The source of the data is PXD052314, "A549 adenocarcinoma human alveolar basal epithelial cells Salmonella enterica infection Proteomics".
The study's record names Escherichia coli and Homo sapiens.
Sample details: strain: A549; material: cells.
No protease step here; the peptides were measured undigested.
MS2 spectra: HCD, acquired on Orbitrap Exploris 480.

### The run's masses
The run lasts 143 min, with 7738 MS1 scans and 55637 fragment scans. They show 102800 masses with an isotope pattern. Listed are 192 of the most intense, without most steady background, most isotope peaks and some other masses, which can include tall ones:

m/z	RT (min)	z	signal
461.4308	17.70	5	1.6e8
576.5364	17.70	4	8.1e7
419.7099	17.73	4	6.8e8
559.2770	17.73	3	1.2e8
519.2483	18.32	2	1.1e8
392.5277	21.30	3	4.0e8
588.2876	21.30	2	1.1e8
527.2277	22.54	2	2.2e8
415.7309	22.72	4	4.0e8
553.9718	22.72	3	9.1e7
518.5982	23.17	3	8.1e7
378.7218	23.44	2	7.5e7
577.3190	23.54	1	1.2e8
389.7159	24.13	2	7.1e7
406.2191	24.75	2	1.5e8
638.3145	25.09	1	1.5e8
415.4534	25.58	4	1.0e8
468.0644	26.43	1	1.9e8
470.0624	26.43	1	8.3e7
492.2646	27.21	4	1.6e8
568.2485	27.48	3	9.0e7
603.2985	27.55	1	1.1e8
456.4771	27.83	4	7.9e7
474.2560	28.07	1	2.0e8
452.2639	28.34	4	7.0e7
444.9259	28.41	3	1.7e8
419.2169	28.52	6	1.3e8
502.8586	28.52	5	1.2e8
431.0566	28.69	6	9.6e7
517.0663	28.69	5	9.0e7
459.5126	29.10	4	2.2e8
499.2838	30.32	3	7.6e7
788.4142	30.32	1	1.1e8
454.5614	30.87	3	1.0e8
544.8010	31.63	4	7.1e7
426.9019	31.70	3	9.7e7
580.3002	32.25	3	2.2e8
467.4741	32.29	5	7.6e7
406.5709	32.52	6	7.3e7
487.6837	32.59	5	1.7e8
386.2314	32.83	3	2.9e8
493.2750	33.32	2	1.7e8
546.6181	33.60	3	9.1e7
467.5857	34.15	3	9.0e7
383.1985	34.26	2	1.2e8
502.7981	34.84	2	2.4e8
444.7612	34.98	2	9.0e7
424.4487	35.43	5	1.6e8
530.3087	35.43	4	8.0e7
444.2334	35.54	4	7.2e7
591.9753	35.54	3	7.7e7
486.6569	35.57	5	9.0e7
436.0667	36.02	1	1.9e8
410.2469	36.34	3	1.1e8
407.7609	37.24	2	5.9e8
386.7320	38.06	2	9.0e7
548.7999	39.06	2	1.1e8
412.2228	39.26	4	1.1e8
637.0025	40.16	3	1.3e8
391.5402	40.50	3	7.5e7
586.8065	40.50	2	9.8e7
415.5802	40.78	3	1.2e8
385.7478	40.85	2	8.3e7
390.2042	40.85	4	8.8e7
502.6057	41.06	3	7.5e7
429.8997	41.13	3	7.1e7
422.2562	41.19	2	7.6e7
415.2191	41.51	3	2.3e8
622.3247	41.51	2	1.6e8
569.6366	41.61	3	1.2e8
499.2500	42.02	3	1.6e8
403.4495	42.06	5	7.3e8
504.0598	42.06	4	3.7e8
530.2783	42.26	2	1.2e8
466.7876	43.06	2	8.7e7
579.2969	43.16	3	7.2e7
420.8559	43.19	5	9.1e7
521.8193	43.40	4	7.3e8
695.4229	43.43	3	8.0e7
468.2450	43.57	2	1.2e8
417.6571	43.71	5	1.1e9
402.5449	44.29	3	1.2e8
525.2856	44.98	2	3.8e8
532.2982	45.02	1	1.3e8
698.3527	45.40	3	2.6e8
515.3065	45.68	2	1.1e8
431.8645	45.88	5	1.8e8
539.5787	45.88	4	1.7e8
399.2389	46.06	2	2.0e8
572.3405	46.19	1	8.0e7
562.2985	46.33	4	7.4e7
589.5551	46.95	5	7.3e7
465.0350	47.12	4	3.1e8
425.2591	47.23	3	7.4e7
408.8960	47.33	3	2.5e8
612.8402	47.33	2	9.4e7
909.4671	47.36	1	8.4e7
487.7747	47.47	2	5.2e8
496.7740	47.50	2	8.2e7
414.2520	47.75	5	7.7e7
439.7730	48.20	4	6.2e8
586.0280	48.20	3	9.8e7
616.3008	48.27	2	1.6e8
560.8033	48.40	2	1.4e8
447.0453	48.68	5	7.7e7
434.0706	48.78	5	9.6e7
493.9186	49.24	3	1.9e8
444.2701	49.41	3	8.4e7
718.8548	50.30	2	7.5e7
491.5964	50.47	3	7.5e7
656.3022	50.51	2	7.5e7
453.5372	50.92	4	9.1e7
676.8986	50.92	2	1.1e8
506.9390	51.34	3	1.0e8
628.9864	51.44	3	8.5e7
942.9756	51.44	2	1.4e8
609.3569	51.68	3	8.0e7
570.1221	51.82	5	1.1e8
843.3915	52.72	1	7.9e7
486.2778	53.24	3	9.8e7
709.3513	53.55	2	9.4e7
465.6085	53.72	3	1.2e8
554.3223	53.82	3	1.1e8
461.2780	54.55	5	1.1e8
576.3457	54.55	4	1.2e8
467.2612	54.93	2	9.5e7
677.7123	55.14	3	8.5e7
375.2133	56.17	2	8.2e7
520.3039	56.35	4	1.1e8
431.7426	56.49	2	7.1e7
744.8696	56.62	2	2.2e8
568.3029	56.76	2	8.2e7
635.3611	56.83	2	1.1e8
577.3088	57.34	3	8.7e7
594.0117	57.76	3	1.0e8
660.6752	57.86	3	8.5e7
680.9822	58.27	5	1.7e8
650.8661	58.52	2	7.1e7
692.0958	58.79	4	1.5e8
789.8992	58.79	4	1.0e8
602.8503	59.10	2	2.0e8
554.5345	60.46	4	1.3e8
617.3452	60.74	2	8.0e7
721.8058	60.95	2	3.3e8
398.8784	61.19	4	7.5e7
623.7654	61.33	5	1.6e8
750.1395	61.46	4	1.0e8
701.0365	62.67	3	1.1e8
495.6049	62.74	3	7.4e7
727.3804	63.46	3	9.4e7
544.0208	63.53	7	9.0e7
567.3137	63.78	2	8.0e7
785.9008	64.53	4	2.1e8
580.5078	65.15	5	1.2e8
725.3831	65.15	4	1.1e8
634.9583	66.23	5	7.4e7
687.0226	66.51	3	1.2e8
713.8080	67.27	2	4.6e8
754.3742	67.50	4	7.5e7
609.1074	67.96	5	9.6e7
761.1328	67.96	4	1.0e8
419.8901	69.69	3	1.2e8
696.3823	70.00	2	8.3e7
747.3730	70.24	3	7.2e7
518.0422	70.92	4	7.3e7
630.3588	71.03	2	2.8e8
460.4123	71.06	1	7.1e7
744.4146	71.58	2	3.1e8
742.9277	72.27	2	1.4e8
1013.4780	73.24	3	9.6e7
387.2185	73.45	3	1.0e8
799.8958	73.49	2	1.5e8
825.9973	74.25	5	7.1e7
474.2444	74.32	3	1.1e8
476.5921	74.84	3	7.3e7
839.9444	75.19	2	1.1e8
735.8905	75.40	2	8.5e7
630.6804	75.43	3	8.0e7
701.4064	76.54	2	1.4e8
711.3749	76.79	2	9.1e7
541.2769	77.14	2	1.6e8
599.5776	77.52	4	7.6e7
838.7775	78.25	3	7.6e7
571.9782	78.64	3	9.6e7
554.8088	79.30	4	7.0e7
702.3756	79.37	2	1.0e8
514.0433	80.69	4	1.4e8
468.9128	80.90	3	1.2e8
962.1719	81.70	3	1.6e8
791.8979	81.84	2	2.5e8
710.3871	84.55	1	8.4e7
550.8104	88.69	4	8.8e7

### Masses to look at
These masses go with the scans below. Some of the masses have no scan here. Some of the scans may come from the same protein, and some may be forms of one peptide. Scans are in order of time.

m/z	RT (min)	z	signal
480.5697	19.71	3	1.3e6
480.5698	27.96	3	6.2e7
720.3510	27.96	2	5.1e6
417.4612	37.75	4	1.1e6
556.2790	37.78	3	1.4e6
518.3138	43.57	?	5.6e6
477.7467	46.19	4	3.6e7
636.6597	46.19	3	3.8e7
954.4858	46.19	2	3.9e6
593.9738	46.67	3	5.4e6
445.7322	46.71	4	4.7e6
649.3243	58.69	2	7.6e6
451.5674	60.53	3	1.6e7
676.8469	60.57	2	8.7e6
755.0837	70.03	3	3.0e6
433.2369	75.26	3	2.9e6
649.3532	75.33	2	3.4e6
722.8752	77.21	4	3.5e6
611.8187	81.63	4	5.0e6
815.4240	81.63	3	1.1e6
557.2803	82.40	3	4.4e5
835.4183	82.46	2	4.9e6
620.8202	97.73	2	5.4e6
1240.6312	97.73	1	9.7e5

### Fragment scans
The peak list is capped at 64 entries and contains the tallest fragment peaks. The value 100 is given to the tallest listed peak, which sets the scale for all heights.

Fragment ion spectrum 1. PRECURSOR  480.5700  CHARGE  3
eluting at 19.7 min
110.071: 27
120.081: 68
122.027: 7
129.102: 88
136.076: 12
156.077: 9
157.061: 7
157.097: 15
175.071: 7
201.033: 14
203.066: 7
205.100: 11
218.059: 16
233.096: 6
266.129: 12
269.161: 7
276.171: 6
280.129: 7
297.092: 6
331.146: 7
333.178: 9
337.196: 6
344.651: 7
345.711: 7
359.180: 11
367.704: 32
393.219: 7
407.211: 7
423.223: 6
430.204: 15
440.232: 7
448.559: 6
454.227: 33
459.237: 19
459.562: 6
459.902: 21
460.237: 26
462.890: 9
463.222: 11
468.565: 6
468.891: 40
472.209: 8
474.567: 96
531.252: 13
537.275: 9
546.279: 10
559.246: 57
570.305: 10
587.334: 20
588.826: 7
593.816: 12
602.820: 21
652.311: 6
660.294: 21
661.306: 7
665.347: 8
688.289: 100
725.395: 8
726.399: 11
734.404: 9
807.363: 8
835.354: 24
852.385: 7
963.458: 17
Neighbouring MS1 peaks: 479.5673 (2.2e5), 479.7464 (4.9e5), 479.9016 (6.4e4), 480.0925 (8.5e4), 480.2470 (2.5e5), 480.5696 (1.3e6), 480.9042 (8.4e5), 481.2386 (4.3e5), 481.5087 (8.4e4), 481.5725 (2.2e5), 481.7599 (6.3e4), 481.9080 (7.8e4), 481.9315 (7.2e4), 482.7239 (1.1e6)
Proposed sequence: SDRAEEFKKLNC
Probability correct: 99%
Source protein: Peroxiredoxin-1 (PRDX1, Q06830)
Interpreted peaks: b6 688.29, precursor-H2O^3+ 474.57, immonium F 120.08, b5 559.25, b7 835.35, a6 660.29, b10^2+ 602.82, y4-H2O 459.24, b8 963.46, y2-H2O 218.06, b4 430.20, a5 531.25, b10-H2O^2+ 593.82, b9^2+ 546.28, b9-H2O^2+ 537.28, a7 807.36, a2 175.07, b5^2+ 280.13, y1 122.03, b2 203.07, y3-H2O 331.15, b6^2+ 344.65, int FK 276.17

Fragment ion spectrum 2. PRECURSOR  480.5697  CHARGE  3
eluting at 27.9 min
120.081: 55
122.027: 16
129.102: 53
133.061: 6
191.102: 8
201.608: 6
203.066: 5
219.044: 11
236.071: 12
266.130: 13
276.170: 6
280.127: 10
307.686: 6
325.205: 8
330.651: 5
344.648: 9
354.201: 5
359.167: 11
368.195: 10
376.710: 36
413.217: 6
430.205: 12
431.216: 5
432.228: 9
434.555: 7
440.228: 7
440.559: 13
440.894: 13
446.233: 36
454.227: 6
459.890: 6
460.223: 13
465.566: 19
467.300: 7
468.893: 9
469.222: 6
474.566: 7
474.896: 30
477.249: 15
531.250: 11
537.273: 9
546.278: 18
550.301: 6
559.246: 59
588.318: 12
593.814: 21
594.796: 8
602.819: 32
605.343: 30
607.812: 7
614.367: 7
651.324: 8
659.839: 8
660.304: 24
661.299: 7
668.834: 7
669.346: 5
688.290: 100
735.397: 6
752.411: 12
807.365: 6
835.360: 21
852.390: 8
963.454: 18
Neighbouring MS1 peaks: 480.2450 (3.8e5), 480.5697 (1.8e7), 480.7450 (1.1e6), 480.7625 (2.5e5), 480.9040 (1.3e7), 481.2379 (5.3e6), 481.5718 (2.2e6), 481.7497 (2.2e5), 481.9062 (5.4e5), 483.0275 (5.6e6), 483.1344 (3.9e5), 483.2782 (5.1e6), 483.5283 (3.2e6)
Same precursor as scan 1, but 8 min later. The peaks in common include that scan's b5^2+, b6, b6^2+, b7, b8, b9^2+, b10^2+ and y1.
Proposed sequence: SDRAEEFKKLNC
Probability correct: 99%
Source protein: Peroxiredoxin-1 (PRDX1, Q06830)
Interpreted peaks: b6 688.29, b5 559.25, immonium F 120.08, y6^2+ 376.71, b10^2+ 602.82, y5 605.34, precursor-NH3^3+ 474.90, b10-H2O^2+ 593.81, b7 835.36, b8 963.45, b9^2+ 546.28, y1 122.03, y4 477.25, y4-NH3 460.22, y6 752.41, b4 430.21, y2 236.07, y5-NH3 588.32, y2-NH3 219.04, b3 359.17, a5 531.25, b5^2+ 280.13, y6-NH3^2+ 368.20, y7-H2O^2+ 432.23, b9-H2O^2+ 537.27, b6^2+ 344.65, b11^2+ 659.84, b11-NH3^2+ 651.32, precursor-H2O^3+ 474.57, int FK 276.17, y10^3+ 413.22, a7 807.37, b2 203.07

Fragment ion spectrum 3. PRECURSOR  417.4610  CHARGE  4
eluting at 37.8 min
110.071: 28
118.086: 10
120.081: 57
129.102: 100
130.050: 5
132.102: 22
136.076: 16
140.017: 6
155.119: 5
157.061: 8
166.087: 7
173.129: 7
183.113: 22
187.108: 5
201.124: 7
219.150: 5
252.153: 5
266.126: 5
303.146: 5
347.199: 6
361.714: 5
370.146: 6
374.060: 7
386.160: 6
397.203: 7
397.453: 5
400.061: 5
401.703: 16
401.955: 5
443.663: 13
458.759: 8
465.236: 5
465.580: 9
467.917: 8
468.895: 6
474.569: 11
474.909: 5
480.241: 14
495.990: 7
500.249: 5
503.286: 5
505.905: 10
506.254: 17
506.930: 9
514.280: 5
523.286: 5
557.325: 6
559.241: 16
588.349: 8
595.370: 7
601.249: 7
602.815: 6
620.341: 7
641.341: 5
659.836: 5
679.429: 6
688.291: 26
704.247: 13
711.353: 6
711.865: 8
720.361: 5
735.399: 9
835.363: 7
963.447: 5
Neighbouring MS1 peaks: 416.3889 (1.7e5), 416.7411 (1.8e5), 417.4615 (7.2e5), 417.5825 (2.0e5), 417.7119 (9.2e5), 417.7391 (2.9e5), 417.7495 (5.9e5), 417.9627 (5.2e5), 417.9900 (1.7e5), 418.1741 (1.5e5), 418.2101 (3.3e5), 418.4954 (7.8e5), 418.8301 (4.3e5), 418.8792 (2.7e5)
Relative to scan 1, the neutral mass is about 227.13 Da heavier. Shared peaks include scan 1's b5, b6, b7, b8 and b10^2+. Moved by the same mass, divided by the ion's charge: scan 1's b9^2+ to 659.84 (b11^2+ here).
Proposed sequence: SDRAEEFKKLNCQV
Probability correct: 99%
Source protein: Peroxiredoxin-1 (PRDX1, Q06830)
Interpreted peaks: immonium F 120.08, b6 688.29, b5 559.24, b12^3+ 474.57, y1 118.09, b7 835.36, b10^2+ 602.82, b12^2+ 711.35, b11^2+ 659.84, b8 963.45

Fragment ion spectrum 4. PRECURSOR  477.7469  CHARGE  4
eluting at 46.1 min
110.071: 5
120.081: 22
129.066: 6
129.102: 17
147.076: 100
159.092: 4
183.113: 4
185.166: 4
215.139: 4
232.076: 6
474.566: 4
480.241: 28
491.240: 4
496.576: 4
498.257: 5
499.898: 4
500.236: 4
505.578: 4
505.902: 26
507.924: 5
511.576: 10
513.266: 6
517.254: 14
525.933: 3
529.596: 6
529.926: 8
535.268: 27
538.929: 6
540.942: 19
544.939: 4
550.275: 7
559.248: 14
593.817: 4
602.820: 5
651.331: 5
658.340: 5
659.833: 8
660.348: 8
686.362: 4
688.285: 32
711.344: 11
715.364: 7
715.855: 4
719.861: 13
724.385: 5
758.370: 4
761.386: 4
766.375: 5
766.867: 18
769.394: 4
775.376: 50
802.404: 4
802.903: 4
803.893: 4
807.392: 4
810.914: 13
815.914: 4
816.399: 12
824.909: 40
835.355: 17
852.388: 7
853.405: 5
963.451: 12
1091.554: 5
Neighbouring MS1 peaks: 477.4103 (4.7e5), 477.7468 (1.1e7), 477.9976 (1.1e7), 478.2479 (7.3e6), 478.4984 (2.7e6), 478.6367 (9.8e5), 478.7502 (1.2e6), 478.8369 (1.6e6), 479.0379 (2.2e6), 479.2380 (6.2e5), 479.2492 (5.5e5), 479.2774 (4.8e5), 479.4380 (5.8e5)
Compared with scan 3, the neutral mass is about 241.14 Da heavier. Shared peaks include scan 3's b5, b6, b7, b8, b10^2+, b11^2+, b12^2+ and b12^3+.
Proposed sequence: SDRAEEFKKLNCQVIGA
Probability correct: 99%
Source protein: Peroxiredoxin-1 (PRDX1, Q06830)
Interpreted peaks: y2 147.08, b13^2+ 775.38, b14^2+ 824.91, b6 688.29, immonium F 120.08, b13-NH3^2+ 766.87, b7 835.36, b13^3+ 517.25, b5 559.25, b14-NH3^2+ 816.40, b8 963.45, b12^2+ 711.34, b11^2+ 659.83, b14^3+ 550.28, int CQ 232.08, y2-H2O 129.07, b11-NH3^2+ 651.33, b9 1091.55, b13-H2O^2+ 766.38, b10^2+ 602.82, b10-H2O^2+ 593.82, b12^3+ 474.57, b14-H2O^2+ 815.91

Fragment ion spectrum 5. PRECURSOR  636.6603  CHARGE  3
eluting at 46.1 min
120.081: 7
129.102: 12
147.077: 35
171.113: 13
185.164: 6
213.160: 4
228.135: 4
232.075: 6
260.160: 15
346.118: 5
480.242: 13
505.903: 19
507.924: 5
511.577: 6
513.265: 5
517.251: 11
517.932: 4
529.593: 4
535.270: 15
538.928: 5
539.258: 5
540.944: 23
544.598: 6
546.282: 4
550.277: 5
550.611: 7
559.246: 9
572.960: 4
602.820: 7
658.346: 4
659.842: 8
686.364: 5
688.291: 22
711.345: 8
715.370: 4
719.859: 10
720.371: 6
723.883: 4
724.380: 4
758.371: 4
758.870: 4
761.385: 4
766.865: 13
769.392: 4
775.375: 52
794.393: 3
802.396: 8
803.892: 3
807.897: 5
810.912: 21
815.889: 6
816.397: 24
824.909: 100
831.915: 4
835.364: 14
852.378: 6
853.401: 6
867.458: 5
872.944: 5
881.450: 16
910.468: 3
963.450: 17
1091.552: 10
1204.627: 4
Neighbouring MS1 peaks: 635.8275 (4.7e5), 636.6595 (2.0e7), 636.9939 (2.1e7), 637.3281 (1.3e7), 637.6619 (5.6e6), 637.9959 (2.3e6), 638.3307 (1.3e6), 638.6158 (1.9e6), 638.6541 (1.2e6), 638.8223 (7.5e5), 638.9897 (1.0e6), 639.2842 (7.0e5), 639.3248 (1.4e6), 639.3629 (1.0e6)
The same neutral mass as scan 4, at another charge and at about the same time. Shared peaks include that scan's b8, b9, b10^2+, b11^2+, b12^2+, b13^2+, b14^2+ and y2.
Proposed sequence: SDRAEEFKKLNCQVIGA
Probability correct: 99%
Source protein: Peroxiredoxin-1 (PRDX1, Q06830)
Interpreted peaks: b14^2+ 824.91, b13^2+ 775.38, y2 147.08, b14-NH3^2+ 816.40, b6 688.29, b8 963.45, b15^2+ 881.45, y3 260.16, b7 835.36, b13-NH3^2+ 766.87, int IG 171.11, b9 1091.55, b5 559.25, b12^2+ 711.35, b11^2+ 659.84, immonium F 120.08, b10^2+ 602.82, int VI-CO 185.16, int CQ 232.08, int NCQ 346.12, b15-NH3^2+ 872.94, b10 1204.63, b9^2+ 546.28, int LN 228.14, int VI 213.16

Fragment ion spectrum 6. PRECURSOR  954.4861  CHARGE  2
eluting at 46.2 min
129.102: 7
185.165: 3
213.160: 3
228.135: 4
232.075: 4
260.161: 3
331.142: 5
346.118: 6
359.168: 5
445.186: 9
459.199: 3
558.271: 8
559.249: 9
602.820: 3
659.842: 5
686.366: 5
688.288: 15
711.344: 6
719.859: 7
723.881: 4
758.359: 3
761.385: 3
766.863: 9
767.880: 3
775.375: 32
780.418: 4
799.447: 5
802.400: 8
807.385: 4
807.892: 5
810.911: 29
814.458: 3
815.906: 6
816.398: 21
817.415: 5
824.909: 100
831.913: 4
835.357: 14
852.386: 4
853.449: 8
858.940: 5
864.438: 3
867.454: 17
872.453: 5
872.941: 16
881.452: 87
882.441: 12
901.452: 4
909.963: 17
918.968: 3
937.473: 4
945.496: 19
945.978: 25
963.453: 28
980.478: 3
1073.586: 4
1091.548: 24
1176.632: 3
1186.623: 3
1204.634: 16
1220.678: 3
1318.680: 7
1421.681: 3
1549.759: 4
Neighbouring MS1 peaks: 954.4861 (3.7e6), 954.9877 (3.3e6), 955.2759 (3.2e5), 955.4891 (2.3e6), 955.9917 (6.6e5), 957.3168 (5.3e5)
The same neutral mass as scan 4, in a different charge state and at about the same time. The peaks in common include that scan's b7, b8, b9, b10^2+, b11^2+, b12^2+, b13^2+ and b14^2+.
Proposed sequence: SDRAEEFKKLNCQVIGA
Probability correct: 99%
Source protein: Peroxiredoxin-1 (PRDX1, Q06830)
Interpreted peaks: b14^2+ 824.91, b15^2+ 881.45, b13^2+ 775.38, b8 963.45, precursor-NH3^2+ 945.98, b9 1091.55, b14-NH3^2+ 816.40, b16^2+ 909.96, b15-NH3^2+ 872.94, b10 1204.63, b6 688.29, b7 835.36, b5 559.25, b13-NH3^2+ 766.86, int NCQV 445.19, y15^2+ 853.45, b11 1318.68, b14-H2O^2+ 815.91, b12^2+ 711.34, int NCQ 346.12, int LNC 331.14, b15-H2O^2+ 872.45, b3 359.17, y8 817.42, b11^2+ 659.84, int LN 228.14, b16-NH3^2+ 901.45, int CQ 232.08, y11 1220.68, b12 1421.68, b10-H2O 1186.62, y3 260.16, a10 1176.63, int VI 213.16, int VI-CO 185.17, int LNCQ 459.20, b10^2+ 602.82

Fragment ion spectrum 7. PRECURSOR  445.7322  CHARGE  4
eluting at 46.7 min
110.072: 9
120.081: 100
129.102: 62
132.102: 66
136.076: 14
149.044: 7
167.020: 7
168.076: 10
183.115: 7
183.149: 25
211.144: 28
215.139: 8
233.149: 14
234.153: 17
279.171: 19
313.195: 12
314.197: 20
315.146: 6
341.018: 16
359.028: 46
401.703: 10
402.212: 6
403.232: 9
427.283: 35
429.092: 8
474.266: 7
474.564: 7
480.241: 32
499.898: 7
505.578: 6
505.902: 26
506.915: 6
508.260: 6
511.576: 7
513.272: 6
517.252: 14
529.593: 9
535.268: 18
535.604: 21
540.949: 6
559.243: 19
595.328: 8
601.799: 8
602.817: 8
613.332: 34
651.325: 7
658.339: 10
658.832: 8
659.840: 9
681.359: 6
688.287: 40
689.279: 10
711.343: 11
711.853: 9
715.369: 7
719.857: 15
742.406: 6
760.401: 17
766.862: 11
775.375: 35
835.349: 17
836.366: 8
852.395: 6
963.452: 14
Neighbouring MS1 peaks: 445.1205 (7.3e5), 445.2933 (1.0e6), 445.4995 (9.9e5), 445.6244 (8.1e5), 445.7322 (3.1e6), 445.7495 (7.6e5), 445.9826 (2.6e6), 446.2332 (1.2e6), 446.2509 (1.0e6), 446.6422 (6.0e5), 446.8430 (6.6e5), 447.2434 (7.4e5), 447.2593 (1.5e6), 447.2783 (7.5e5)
Relative to scan 3, this peptide measures about 113.08 Da heavier. Recurring here: scan 3's b5, b6, b7, b8, b10^2+, b11^2+, b12^2+ and b12^3+.
Proposed sequence: SDRAEEFKKLNCQVI
Probability correct: 99%
Source protein: Peroxiredoxin-1 (PRDX1, Q06830)
Interpreted peaks: immonium F 120.08, y1 132.10, b6 688.29, b13^2+ 775.38, b5 559.24, b7 835.35, b8 963.45, b13^3+ 517.25, b12^2+ 711.34, b13-NH3^2+ 766.86, b11^2+ 659.84, b10^2+ 602.82, b12^3+ 474.56, b11-NH3^2+ 651.33, b10^3+ 402.21

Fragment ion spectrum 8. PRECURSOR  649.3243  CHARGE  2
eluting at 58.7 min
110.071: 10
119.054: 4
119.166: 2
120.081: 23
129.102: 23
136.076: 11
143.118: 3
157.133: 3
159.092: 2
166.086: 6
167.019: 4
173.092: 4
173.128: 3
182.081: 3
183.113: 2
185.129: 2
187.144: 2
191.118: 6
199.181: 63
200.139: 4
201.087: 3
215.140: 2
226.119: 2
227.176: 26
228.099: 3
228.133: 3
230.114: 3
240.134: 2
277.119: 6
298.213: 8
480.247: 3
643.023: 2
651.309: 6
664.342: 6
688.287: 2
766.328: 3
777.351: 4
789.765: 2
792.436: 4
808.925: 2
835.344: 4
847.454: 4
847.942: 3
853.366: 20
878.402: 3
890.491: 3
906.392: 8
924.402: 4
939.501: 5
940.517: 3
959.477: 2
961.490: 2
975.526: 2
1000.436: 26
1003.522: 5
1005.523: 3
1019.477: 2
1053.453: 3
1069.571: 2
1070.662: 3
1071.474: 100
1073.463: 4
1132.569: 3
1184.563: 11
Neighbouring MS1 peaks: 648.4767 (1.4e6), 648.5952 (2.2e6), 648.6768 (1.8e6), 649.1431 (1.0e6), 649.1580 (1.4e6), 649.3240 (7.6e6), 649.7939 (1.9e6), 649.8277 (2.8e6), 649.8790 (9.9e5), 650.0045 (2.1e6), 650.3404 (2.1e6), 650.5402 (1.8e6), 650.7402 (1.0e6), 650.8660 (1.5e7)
Proposed sequence: IIAFSDRAEEF
Probability correct: 99%
Source protein: Peroxiredoxin-1 (PRDX1, Q06830)
Interpreted peaks: y9 1071.47, a2 199.18, y8 1000.44, b2 227.18, immonium F 120.08, y7 853.37, y10 1184.56, b3 298.21, y1 166.09, y5 651.31, y2-H2O 277.12, b9 1003.52, int AE-CO 173.09, int AE 201.09, b10 1132.57, int IA-CO 157.13, int IA 185.13, a9 975.53

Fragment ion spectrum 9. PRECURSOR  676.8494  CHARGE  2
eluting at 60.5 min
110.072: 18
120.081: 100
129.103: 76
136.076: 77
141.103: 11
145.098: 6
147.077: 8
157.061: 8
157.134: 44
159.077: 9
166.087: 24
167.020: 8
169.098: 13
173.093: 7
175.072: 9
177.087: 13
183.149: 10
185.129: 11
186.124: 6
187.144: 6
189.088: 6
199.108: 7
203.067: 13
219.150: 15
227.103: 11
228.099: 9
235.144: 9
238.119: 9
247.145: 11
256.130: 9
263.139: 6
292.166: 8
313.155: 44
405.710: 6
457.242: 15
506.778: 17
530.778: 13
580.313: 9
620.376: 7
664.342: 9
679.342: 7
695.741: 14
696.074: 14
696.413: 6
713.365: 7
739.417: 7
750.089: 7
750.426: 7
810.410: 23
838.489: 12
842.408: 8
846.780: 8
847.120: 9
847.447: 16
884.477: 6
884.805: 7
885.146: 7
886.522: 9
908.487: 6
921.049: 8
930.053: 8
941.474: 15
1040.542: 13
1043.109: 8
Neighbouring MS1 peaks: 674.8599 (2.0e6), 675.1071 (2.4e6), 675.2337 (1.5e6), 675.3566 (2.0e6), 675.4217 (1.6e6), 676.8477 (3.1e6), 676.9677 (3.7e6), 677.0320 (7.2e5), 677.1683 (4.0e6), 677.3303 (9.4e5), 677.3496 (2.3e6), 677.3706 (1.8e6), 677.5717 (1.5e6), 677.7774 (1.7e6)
Proposed sequence: SDYKGKYVVFF
Probability correct: 99%
Source protein: Peroxiredoxin-1 (PRDX1, Q06830)
Interpreted peaks: immonium F 120.08, immonium Y 136.08, y2 313.16, y1 166.09, b8 941.47, b9 1040.54, b2 203.07, a2 175.07, b7 842.41, b6 679.34

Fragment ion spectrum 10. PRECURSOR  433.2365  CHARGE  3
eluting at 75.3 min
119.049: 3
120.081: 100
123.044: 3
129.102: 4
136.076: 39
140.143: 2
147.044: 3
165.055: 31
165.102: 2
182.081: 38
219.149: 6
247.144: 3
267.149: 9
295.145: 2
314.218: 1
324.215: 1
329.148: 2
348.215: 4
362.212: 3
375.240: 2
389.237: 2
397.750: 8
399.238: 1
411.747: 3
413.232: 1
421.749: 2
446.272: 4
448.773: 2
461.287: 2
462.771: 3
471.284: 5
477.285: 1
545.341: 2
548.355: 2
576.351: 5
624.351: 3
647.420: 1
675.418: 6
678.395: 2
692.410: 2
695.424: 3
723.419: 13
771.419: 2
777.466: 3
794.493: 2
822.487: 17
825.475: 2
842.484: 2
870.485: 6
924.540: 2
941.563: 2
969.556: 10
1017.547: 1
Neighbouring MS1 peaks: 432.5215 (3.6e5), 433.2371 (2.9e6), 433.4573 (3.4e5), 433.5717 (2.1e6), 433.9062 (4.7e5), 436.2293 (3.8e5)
Proposed sequence: KGKYVVFFFY
Probability correct: 99%
Source protein: Peroxiredoxin-1 (PRDX1, Q06830)
Interpreted peaks: immonium F 120.08, immonium Y 136.08, y1 182.08, b7 822.49, b8 969.56, int FF-CO 267.15, int VF-CO 219.15, b6 675.42, b5 576.35, int VF 247.14, b7^2+ 411.75, a7 794.49, int FF 295.15, y2 329.15, a8 941.56, a5 548.36, b3 314.22, b4 477.29, a6 647.42

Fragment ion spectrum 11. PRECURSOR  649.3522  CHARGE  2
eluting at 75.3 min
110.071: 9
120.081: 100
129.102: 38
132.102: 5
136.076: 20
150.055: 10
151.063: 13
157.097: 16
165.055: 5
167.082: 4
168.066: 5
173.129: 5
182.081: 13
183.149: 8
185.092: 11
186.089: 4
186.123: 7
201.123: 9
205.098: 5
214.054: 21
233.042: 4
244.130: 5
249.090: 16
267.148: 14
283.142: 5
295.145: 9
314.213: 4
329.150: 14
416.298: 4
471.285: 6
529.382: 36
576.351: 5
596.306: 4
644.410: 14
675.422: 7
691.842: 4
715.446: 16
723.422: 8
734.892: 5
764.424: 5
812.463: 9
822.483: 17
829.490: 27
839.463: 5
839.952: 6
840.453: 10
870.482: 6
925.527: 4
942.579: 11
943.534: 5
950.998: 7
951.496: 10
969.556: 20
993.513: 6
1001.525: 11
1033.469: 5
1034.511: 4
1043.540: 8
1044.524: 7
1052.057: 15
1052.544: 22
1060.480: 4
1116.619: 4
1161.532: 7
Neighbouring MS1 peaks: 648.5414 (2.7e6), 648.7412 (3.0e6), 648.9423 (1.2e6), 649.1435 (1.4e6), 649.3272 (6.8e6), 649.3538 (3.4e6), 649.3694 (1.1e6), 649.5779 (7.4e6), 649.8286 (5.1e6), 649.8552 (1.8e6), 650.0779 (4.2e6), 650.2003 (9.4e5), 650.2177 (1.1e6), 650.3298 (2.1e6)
The same neutral mass as scan 10, at another charge and at about the same time. Shared peaks include scan 10's b3, b5, b6, b7, b8, y1 and y2.
Proposed sequence: KGKYVVFFFY
Probability correct: 99%
Source protein: Peroxiredoxin-1 (PRDX1, Q06830)
Interpreted peaks: immonium F 120.08, immonium Y 136.08, b8 969.56, b7 822.48, y2 329.15, y1 182.08, b6 675.42, b2 186.12, b5 576.35, b9 1116.62, b3 314.21

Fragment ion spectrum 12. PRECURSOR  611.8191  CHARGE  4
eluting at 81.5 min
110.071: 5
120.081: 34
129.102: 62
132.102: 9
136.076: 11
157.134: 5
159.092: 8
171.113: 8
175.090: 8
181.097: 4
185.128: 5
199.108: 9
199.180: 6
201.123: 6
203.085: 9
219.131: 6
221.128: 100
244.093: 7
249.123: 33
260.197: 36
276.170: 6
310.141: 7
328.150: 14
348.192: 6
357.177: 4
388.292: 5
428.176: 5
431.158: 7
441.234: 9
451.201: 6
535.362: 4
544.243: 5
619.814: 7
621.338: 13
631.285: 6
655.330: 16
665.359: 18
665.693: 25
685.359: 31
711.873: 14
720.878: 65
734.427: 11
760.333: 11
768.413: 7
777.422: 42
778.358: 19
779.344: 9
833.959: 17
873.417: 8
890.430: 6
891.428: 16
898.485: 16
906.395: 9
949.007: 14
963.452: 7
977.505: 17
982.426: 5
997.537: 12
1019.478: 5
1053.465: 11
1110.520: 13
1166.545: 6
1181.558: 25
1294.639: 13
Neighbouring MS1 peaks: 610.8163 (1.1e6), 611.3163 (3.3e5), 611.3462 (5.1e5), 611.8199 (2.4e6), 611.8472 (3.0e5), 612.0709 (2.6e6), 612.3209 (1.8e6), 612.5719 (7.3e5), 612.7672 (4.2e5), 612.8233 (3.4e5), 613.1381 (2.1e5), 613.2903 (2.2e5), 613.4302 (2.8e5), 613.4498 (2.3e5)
Proposed sequence: TFVCPTEIIAFSDRAEEFKKL
Probability correct: 99%
Source protein: Peroxiredoxin-1 (PRDX1, Q06830)
Interpreted peaks: a2 221.13, y12^2+ 720.88, y13^2+ 777.42, y2 260.20, immonium F 120.08, b2 249.12, y11^2+ 685.36, y17^3+ M+1 665.69, y17^3+ 665.36, y14^2+ 833.96, y15^2+ 898.49, b8 891.43, y16^2+ 949.01, y12-H2O^2+ 711.87, int PTE 328.15, y17^2+ 997.54, b7-H2O 760.33, int VC 203.09, int PTEI 441.23, int PT 199.11, y1 132.10, int VC-CO 175.09, int PT-CO 171.11, b8-H2O 873.42, int PTE-H2O 310.14, int CPTE 431.16, y13-H2O^2+ 768.41, b4 451.20, b3 348.19, b6-H2O 631.29, int FK 276.17, int IA-CO 157.13, y3 388.29, int IA 185.13, int PT-H2O 181.10, y4 535.36

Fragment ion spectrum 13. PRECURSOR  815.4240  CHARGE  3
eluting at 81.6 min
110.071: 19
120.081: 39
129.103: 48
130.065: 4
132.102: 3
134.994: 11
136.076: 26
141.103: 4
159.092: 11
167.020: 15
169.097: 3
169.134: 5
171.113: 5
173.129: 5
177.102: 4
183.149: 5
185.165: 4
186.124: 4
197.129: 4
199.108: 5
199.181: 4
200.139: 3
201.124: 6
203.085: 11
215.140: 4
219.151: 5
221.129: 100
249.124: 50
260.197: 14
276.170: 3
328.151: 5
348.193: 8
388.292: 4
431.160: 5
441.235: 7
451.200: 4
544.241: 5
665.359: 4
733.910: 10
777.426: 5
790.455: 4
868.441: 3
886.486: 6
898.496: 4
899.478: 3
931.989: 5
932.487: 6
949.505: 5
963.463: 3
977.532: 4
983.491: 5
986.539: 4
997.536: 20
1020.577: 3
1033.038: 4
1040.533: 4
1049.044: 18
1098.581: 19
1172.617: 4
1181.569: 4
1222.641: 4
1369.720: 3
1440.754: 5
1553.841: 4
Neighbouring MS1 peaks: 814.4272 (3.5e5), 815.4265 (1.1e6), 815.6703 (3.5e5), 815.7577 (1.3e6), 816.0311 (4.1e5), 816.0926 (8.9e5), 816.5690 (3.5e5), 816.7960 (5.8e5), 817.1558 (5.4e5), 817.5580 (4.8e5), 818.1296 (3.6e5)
The same neutral mass as scan 12, in a different charge state and at about the same time. Shared peaks include that scan's b3, b4, y1, y2, y3, y13^2+, y15^2+ and y17^2+.
Proposed sequence: TFVCPTEIIAFSDRAEEFKKL
Probability correct: 99%
Source protein: Peroxiredoxin-1 (PRDX1, Q06830)
Interpreted peaks: a2 221.13, b2 249.12, immonium F 120.08, y17^2+ 997.54, y19^2+ 1098.58, y18^2+ 1049.04, y2 260.20, int VC 203.09, b3 348.19, int PTEI 441.24, int PTE 328.15, y12 1440.75, int CPTE 431.16, int PT 199.11, int PT-CO 171.11, y13^2+ 777.43, y15^2+ 898.50, b4 451.20, y3 388.29, b11 1222.64, y13 1553.84, y18-NH3^2+ 1040.53, y11 1369.72, y1 132.10, int FK 276.17, y8 1020.58

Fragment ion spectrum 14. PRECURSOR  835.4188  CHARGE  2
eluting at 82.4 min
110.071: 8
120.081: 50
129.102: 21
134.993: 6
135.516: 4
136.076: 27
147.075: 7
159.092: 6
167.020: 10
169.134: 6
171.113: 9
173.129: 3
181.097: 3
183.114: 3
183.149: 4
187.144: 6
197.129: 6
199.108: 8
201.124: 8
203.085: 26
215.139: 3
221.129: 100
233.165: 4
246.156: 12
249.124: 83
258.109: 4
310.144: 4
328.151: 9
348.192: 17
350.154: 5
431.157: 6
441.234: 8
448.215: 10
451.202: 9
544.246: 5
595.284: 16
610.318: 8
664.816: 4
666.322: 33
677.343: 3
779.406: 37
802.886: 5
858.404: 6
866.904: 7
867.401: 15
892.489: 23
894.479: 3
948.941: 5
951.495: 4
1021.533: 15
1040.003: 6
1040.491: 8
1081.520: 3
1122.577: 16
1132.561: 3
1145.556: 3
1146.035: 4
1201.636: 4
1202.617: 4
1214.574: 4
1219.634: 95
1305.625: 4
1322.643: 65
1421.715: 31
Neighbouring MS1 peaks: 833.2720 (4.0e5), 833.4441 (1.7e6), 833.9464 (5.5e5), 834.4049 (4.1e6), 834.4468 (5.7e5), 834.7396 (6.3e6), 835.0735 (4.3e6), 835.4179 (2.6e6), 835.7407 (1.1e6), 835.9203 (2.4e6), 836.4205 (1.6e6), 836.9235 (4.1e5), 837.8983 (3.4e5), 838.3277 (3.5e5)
Against scan 12, the neutral mass is about 774.42 Da lighter. Shared peaks include scan 12's b2, b3 and b4. Moved by the same mass, divided by the ion's charge: scan 12's y17^2+ to 610.32 (y11^2+ here).
Proposed sequence: TFVCPTEIIAFSDRA
Probability correct: 99%
Source protein: Peroxiredoxin-1 (PRDX1, Q06830)
Interpreted peaks: a2 221.13, y11 1219.63, b2 249.12, y12 1322.64, immonium F 120.08, y7 779.41, y6 666.32, y13 1421.72, int VC 203.09, y8 892.49, b3 348.19, y10 1122.58, y5 595.28, y9 1021.53, y2 246.16, y4 448.22, int PT-CO 171.11, b4 451.20, int PTE 328.15, int PTEI 441.23, y11^2+ 610.32, int PT 199.11, int CPTE 431.16, int FVC 350.15, y11-NH3 1202.62, y12-NH3 1305.63, int PT-H2O 181.10

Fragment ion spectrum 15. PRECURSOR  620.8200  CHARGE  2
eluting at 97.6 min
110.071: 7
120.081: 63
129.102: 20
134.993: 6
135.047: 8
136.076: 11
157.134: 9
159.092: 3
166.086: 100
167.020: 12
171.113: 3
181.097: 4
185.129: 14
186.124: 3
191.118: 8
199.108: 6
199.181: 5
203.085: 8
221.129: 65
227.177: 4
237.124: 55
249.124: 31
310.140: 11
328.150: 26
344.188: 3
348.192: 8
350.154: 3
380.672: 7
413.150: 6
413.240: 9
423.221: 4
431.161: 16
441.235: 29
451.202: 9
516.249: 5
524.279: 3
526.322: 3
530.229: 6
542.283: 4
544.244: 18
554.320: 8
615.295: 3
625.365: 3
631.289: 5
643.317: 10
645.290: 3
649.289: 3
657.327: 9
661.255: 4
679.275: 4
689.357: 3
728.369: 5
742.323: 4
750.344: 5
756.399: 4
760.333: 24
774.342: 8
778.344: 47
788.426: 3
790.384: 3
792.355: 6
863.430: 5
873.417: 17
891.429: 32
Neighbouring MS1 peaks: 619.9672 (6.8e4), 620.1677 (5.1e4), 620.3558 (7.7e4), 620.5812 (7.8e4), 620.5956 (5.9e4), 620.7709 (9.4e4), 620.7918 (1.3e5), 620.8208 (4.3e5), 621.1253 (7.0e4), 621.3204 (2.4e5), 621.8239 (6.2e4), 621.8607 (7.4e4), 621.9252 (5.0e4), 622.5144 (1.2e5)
Against scan 14, this peptide measures about 429.20 Da lighter. Shared peaks include scan 14's b2, b3 and b4. Shifted by that mass: that scan's y5 to 166.09 (y1 here), y6 to 237.12 (y2 here).
Proposed sequence: TFVCPTEIIAF
Probability correct: 98%
Source protein: Peroxiredoxin-1 (PRDX1, Q06830) (or a close relative)
Interpreted peaks: y1 166.09, a2 221.13, immonium F 120.08, y2 237.12, b7 778.34, b8 891.43, b2 249.12, int PTEI 441.24, int PTE 328.15, b7-H2O 760.33, b8-H2O 873.42, int CPTE 431.16, int IA 185.13, int PTE-H2O 310.14, int IA-CO 157.13, b4 451.20, int PTEII 554.32, int VC 203.09, b3 348.19, int PT 199.11, b6-H2O 631.29, int II-CO 199.18, a8 863.43, int PT-H2O 181.10, int II 227.18, int PT-CO 171.11, int FVC 350.15

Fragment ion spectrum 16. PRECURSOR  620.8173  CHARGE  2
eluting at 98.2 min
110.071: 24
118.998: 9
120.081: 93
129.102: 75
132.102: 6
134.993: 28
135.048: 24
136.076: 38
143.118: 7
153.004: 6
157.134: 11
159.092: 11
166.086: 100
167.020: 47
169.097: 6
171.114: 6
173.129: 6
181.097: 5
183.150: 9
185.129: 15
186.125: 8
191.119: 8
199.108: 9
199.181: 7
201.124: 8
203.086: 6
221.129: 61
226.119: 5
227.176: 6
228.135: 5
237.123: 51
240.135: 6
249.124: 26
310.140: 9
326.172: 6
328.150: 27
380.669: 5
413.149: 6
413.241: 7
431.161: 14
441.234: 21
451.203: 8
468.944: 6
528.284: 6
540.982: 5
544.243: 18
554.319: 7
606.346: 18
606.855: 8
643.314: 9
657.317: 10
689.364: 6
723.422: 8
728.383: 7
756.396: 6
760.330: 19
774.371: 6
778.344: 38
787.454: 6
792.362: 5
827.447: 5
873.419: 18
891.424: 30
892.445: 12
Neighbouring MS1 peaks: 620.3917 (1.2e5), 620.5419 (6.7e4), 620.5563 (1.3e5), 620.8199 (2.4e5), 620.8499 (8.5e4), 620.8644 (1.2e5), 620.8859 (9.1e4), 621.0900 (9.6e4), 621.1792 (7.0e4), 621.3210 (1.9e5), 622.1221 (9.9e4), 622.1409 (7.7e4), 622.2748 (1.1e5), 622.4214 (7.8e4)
The same precursor as scan 15. Recurring here: that scan's b2, b4, b7, b8, y1 and y2.
Proposed sequence: TFVCPTEIIAF
Probability correct: 95%
Source protein: Peroxiredoxin-1 (PRDX1, Q06830) (or a close relative)
Interpreted peaks: y1 166.09, immonium F 120.08, a2 221.13, y2 237.12, b7 778.34, b8 891.42, int PTE 328.15, b2 249.12, int PTEI 441.23, b7-H2O 760.33, b8-H2O 873.42, int IA 185.13, int CPTE 431.16, int IA-CO 157.13, int PTE-H2O 310.14, int PT 199.11, b4 451.20, int II-CO 199.18, int PTEII 554.32, int II 227.18, int PT-CO 171.11, int VC 203.09, int PT-H2O 181.10

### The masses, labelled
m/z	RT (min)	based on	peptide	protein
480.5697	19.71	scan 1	SDRAEEFKKLNC	PRDX1
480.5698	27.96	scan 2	SDRAEEFKKLNC	PRDX1
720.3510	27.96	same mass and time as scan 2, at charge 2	SDRAEEFKKLNC	PRDX1
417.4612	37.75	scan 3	SDRAEEFKKLNCQV	PRDX1
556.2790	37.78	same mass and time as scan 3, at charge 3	SDRAEEFKKLNCQV	PRDX1
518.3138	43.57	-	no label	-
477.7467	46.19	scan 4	SDRAEEFKKLNCQVIGA	PRDX1
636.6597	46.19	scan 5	SDRAEEFKKLNCQVIGA	PRDX1
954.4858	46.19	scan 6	SDRAEEFKKLNCQVIGA	PRDX1
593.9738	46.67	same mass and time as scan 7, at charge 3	SDRAEEFKKLNCQVI	PRDX1
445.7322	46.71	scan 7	SDRAEEFKKLNCQVI	PRDX1
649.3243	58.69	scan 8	IIAFSDRAEEF	PRDX1
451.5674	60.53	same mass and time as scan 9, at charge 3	SDYKGKYVVFF	PRDX1
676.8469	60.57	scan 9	SDYKGKYVVFF	PRDX1
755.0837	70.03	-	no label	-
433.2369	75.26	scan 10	KGKYVVFFFY	PRDX1
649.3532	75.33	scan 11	KGKYVVFFFY	PRDX1
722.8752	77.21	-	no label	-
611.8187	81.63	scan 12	TFVCPTEIIAFSDRAEEFKKL	PRDX1
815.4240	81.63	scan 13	TFVCPTEIIAFSDRAEEFKKL	PRDX1
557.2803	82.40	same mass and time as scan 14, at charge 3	TFVCPTEIIAFSDRA	PRDX1
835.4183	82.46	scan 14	TFVCPTEIIAFSDRA	PRDX1
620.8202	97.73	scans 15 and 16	TFVCPTEIIAF	PRDX1 (or a close relative)
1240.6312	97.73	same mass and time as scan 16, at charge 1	TFVCPTEIIAF	PRDX1 (or a close relative)

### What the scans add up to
- Scans 1, 2, 3, 4, 5, 6, 7, 8, 9, 10, 11, 12, 13, 14, 15 and 16: 10 peptides of Peroxiredoxin-1 (PRDX1, Q06830). These scans cover residues 32-44 and 49-76 of its 199 residues. 1 of the peptides could also come from a close relative.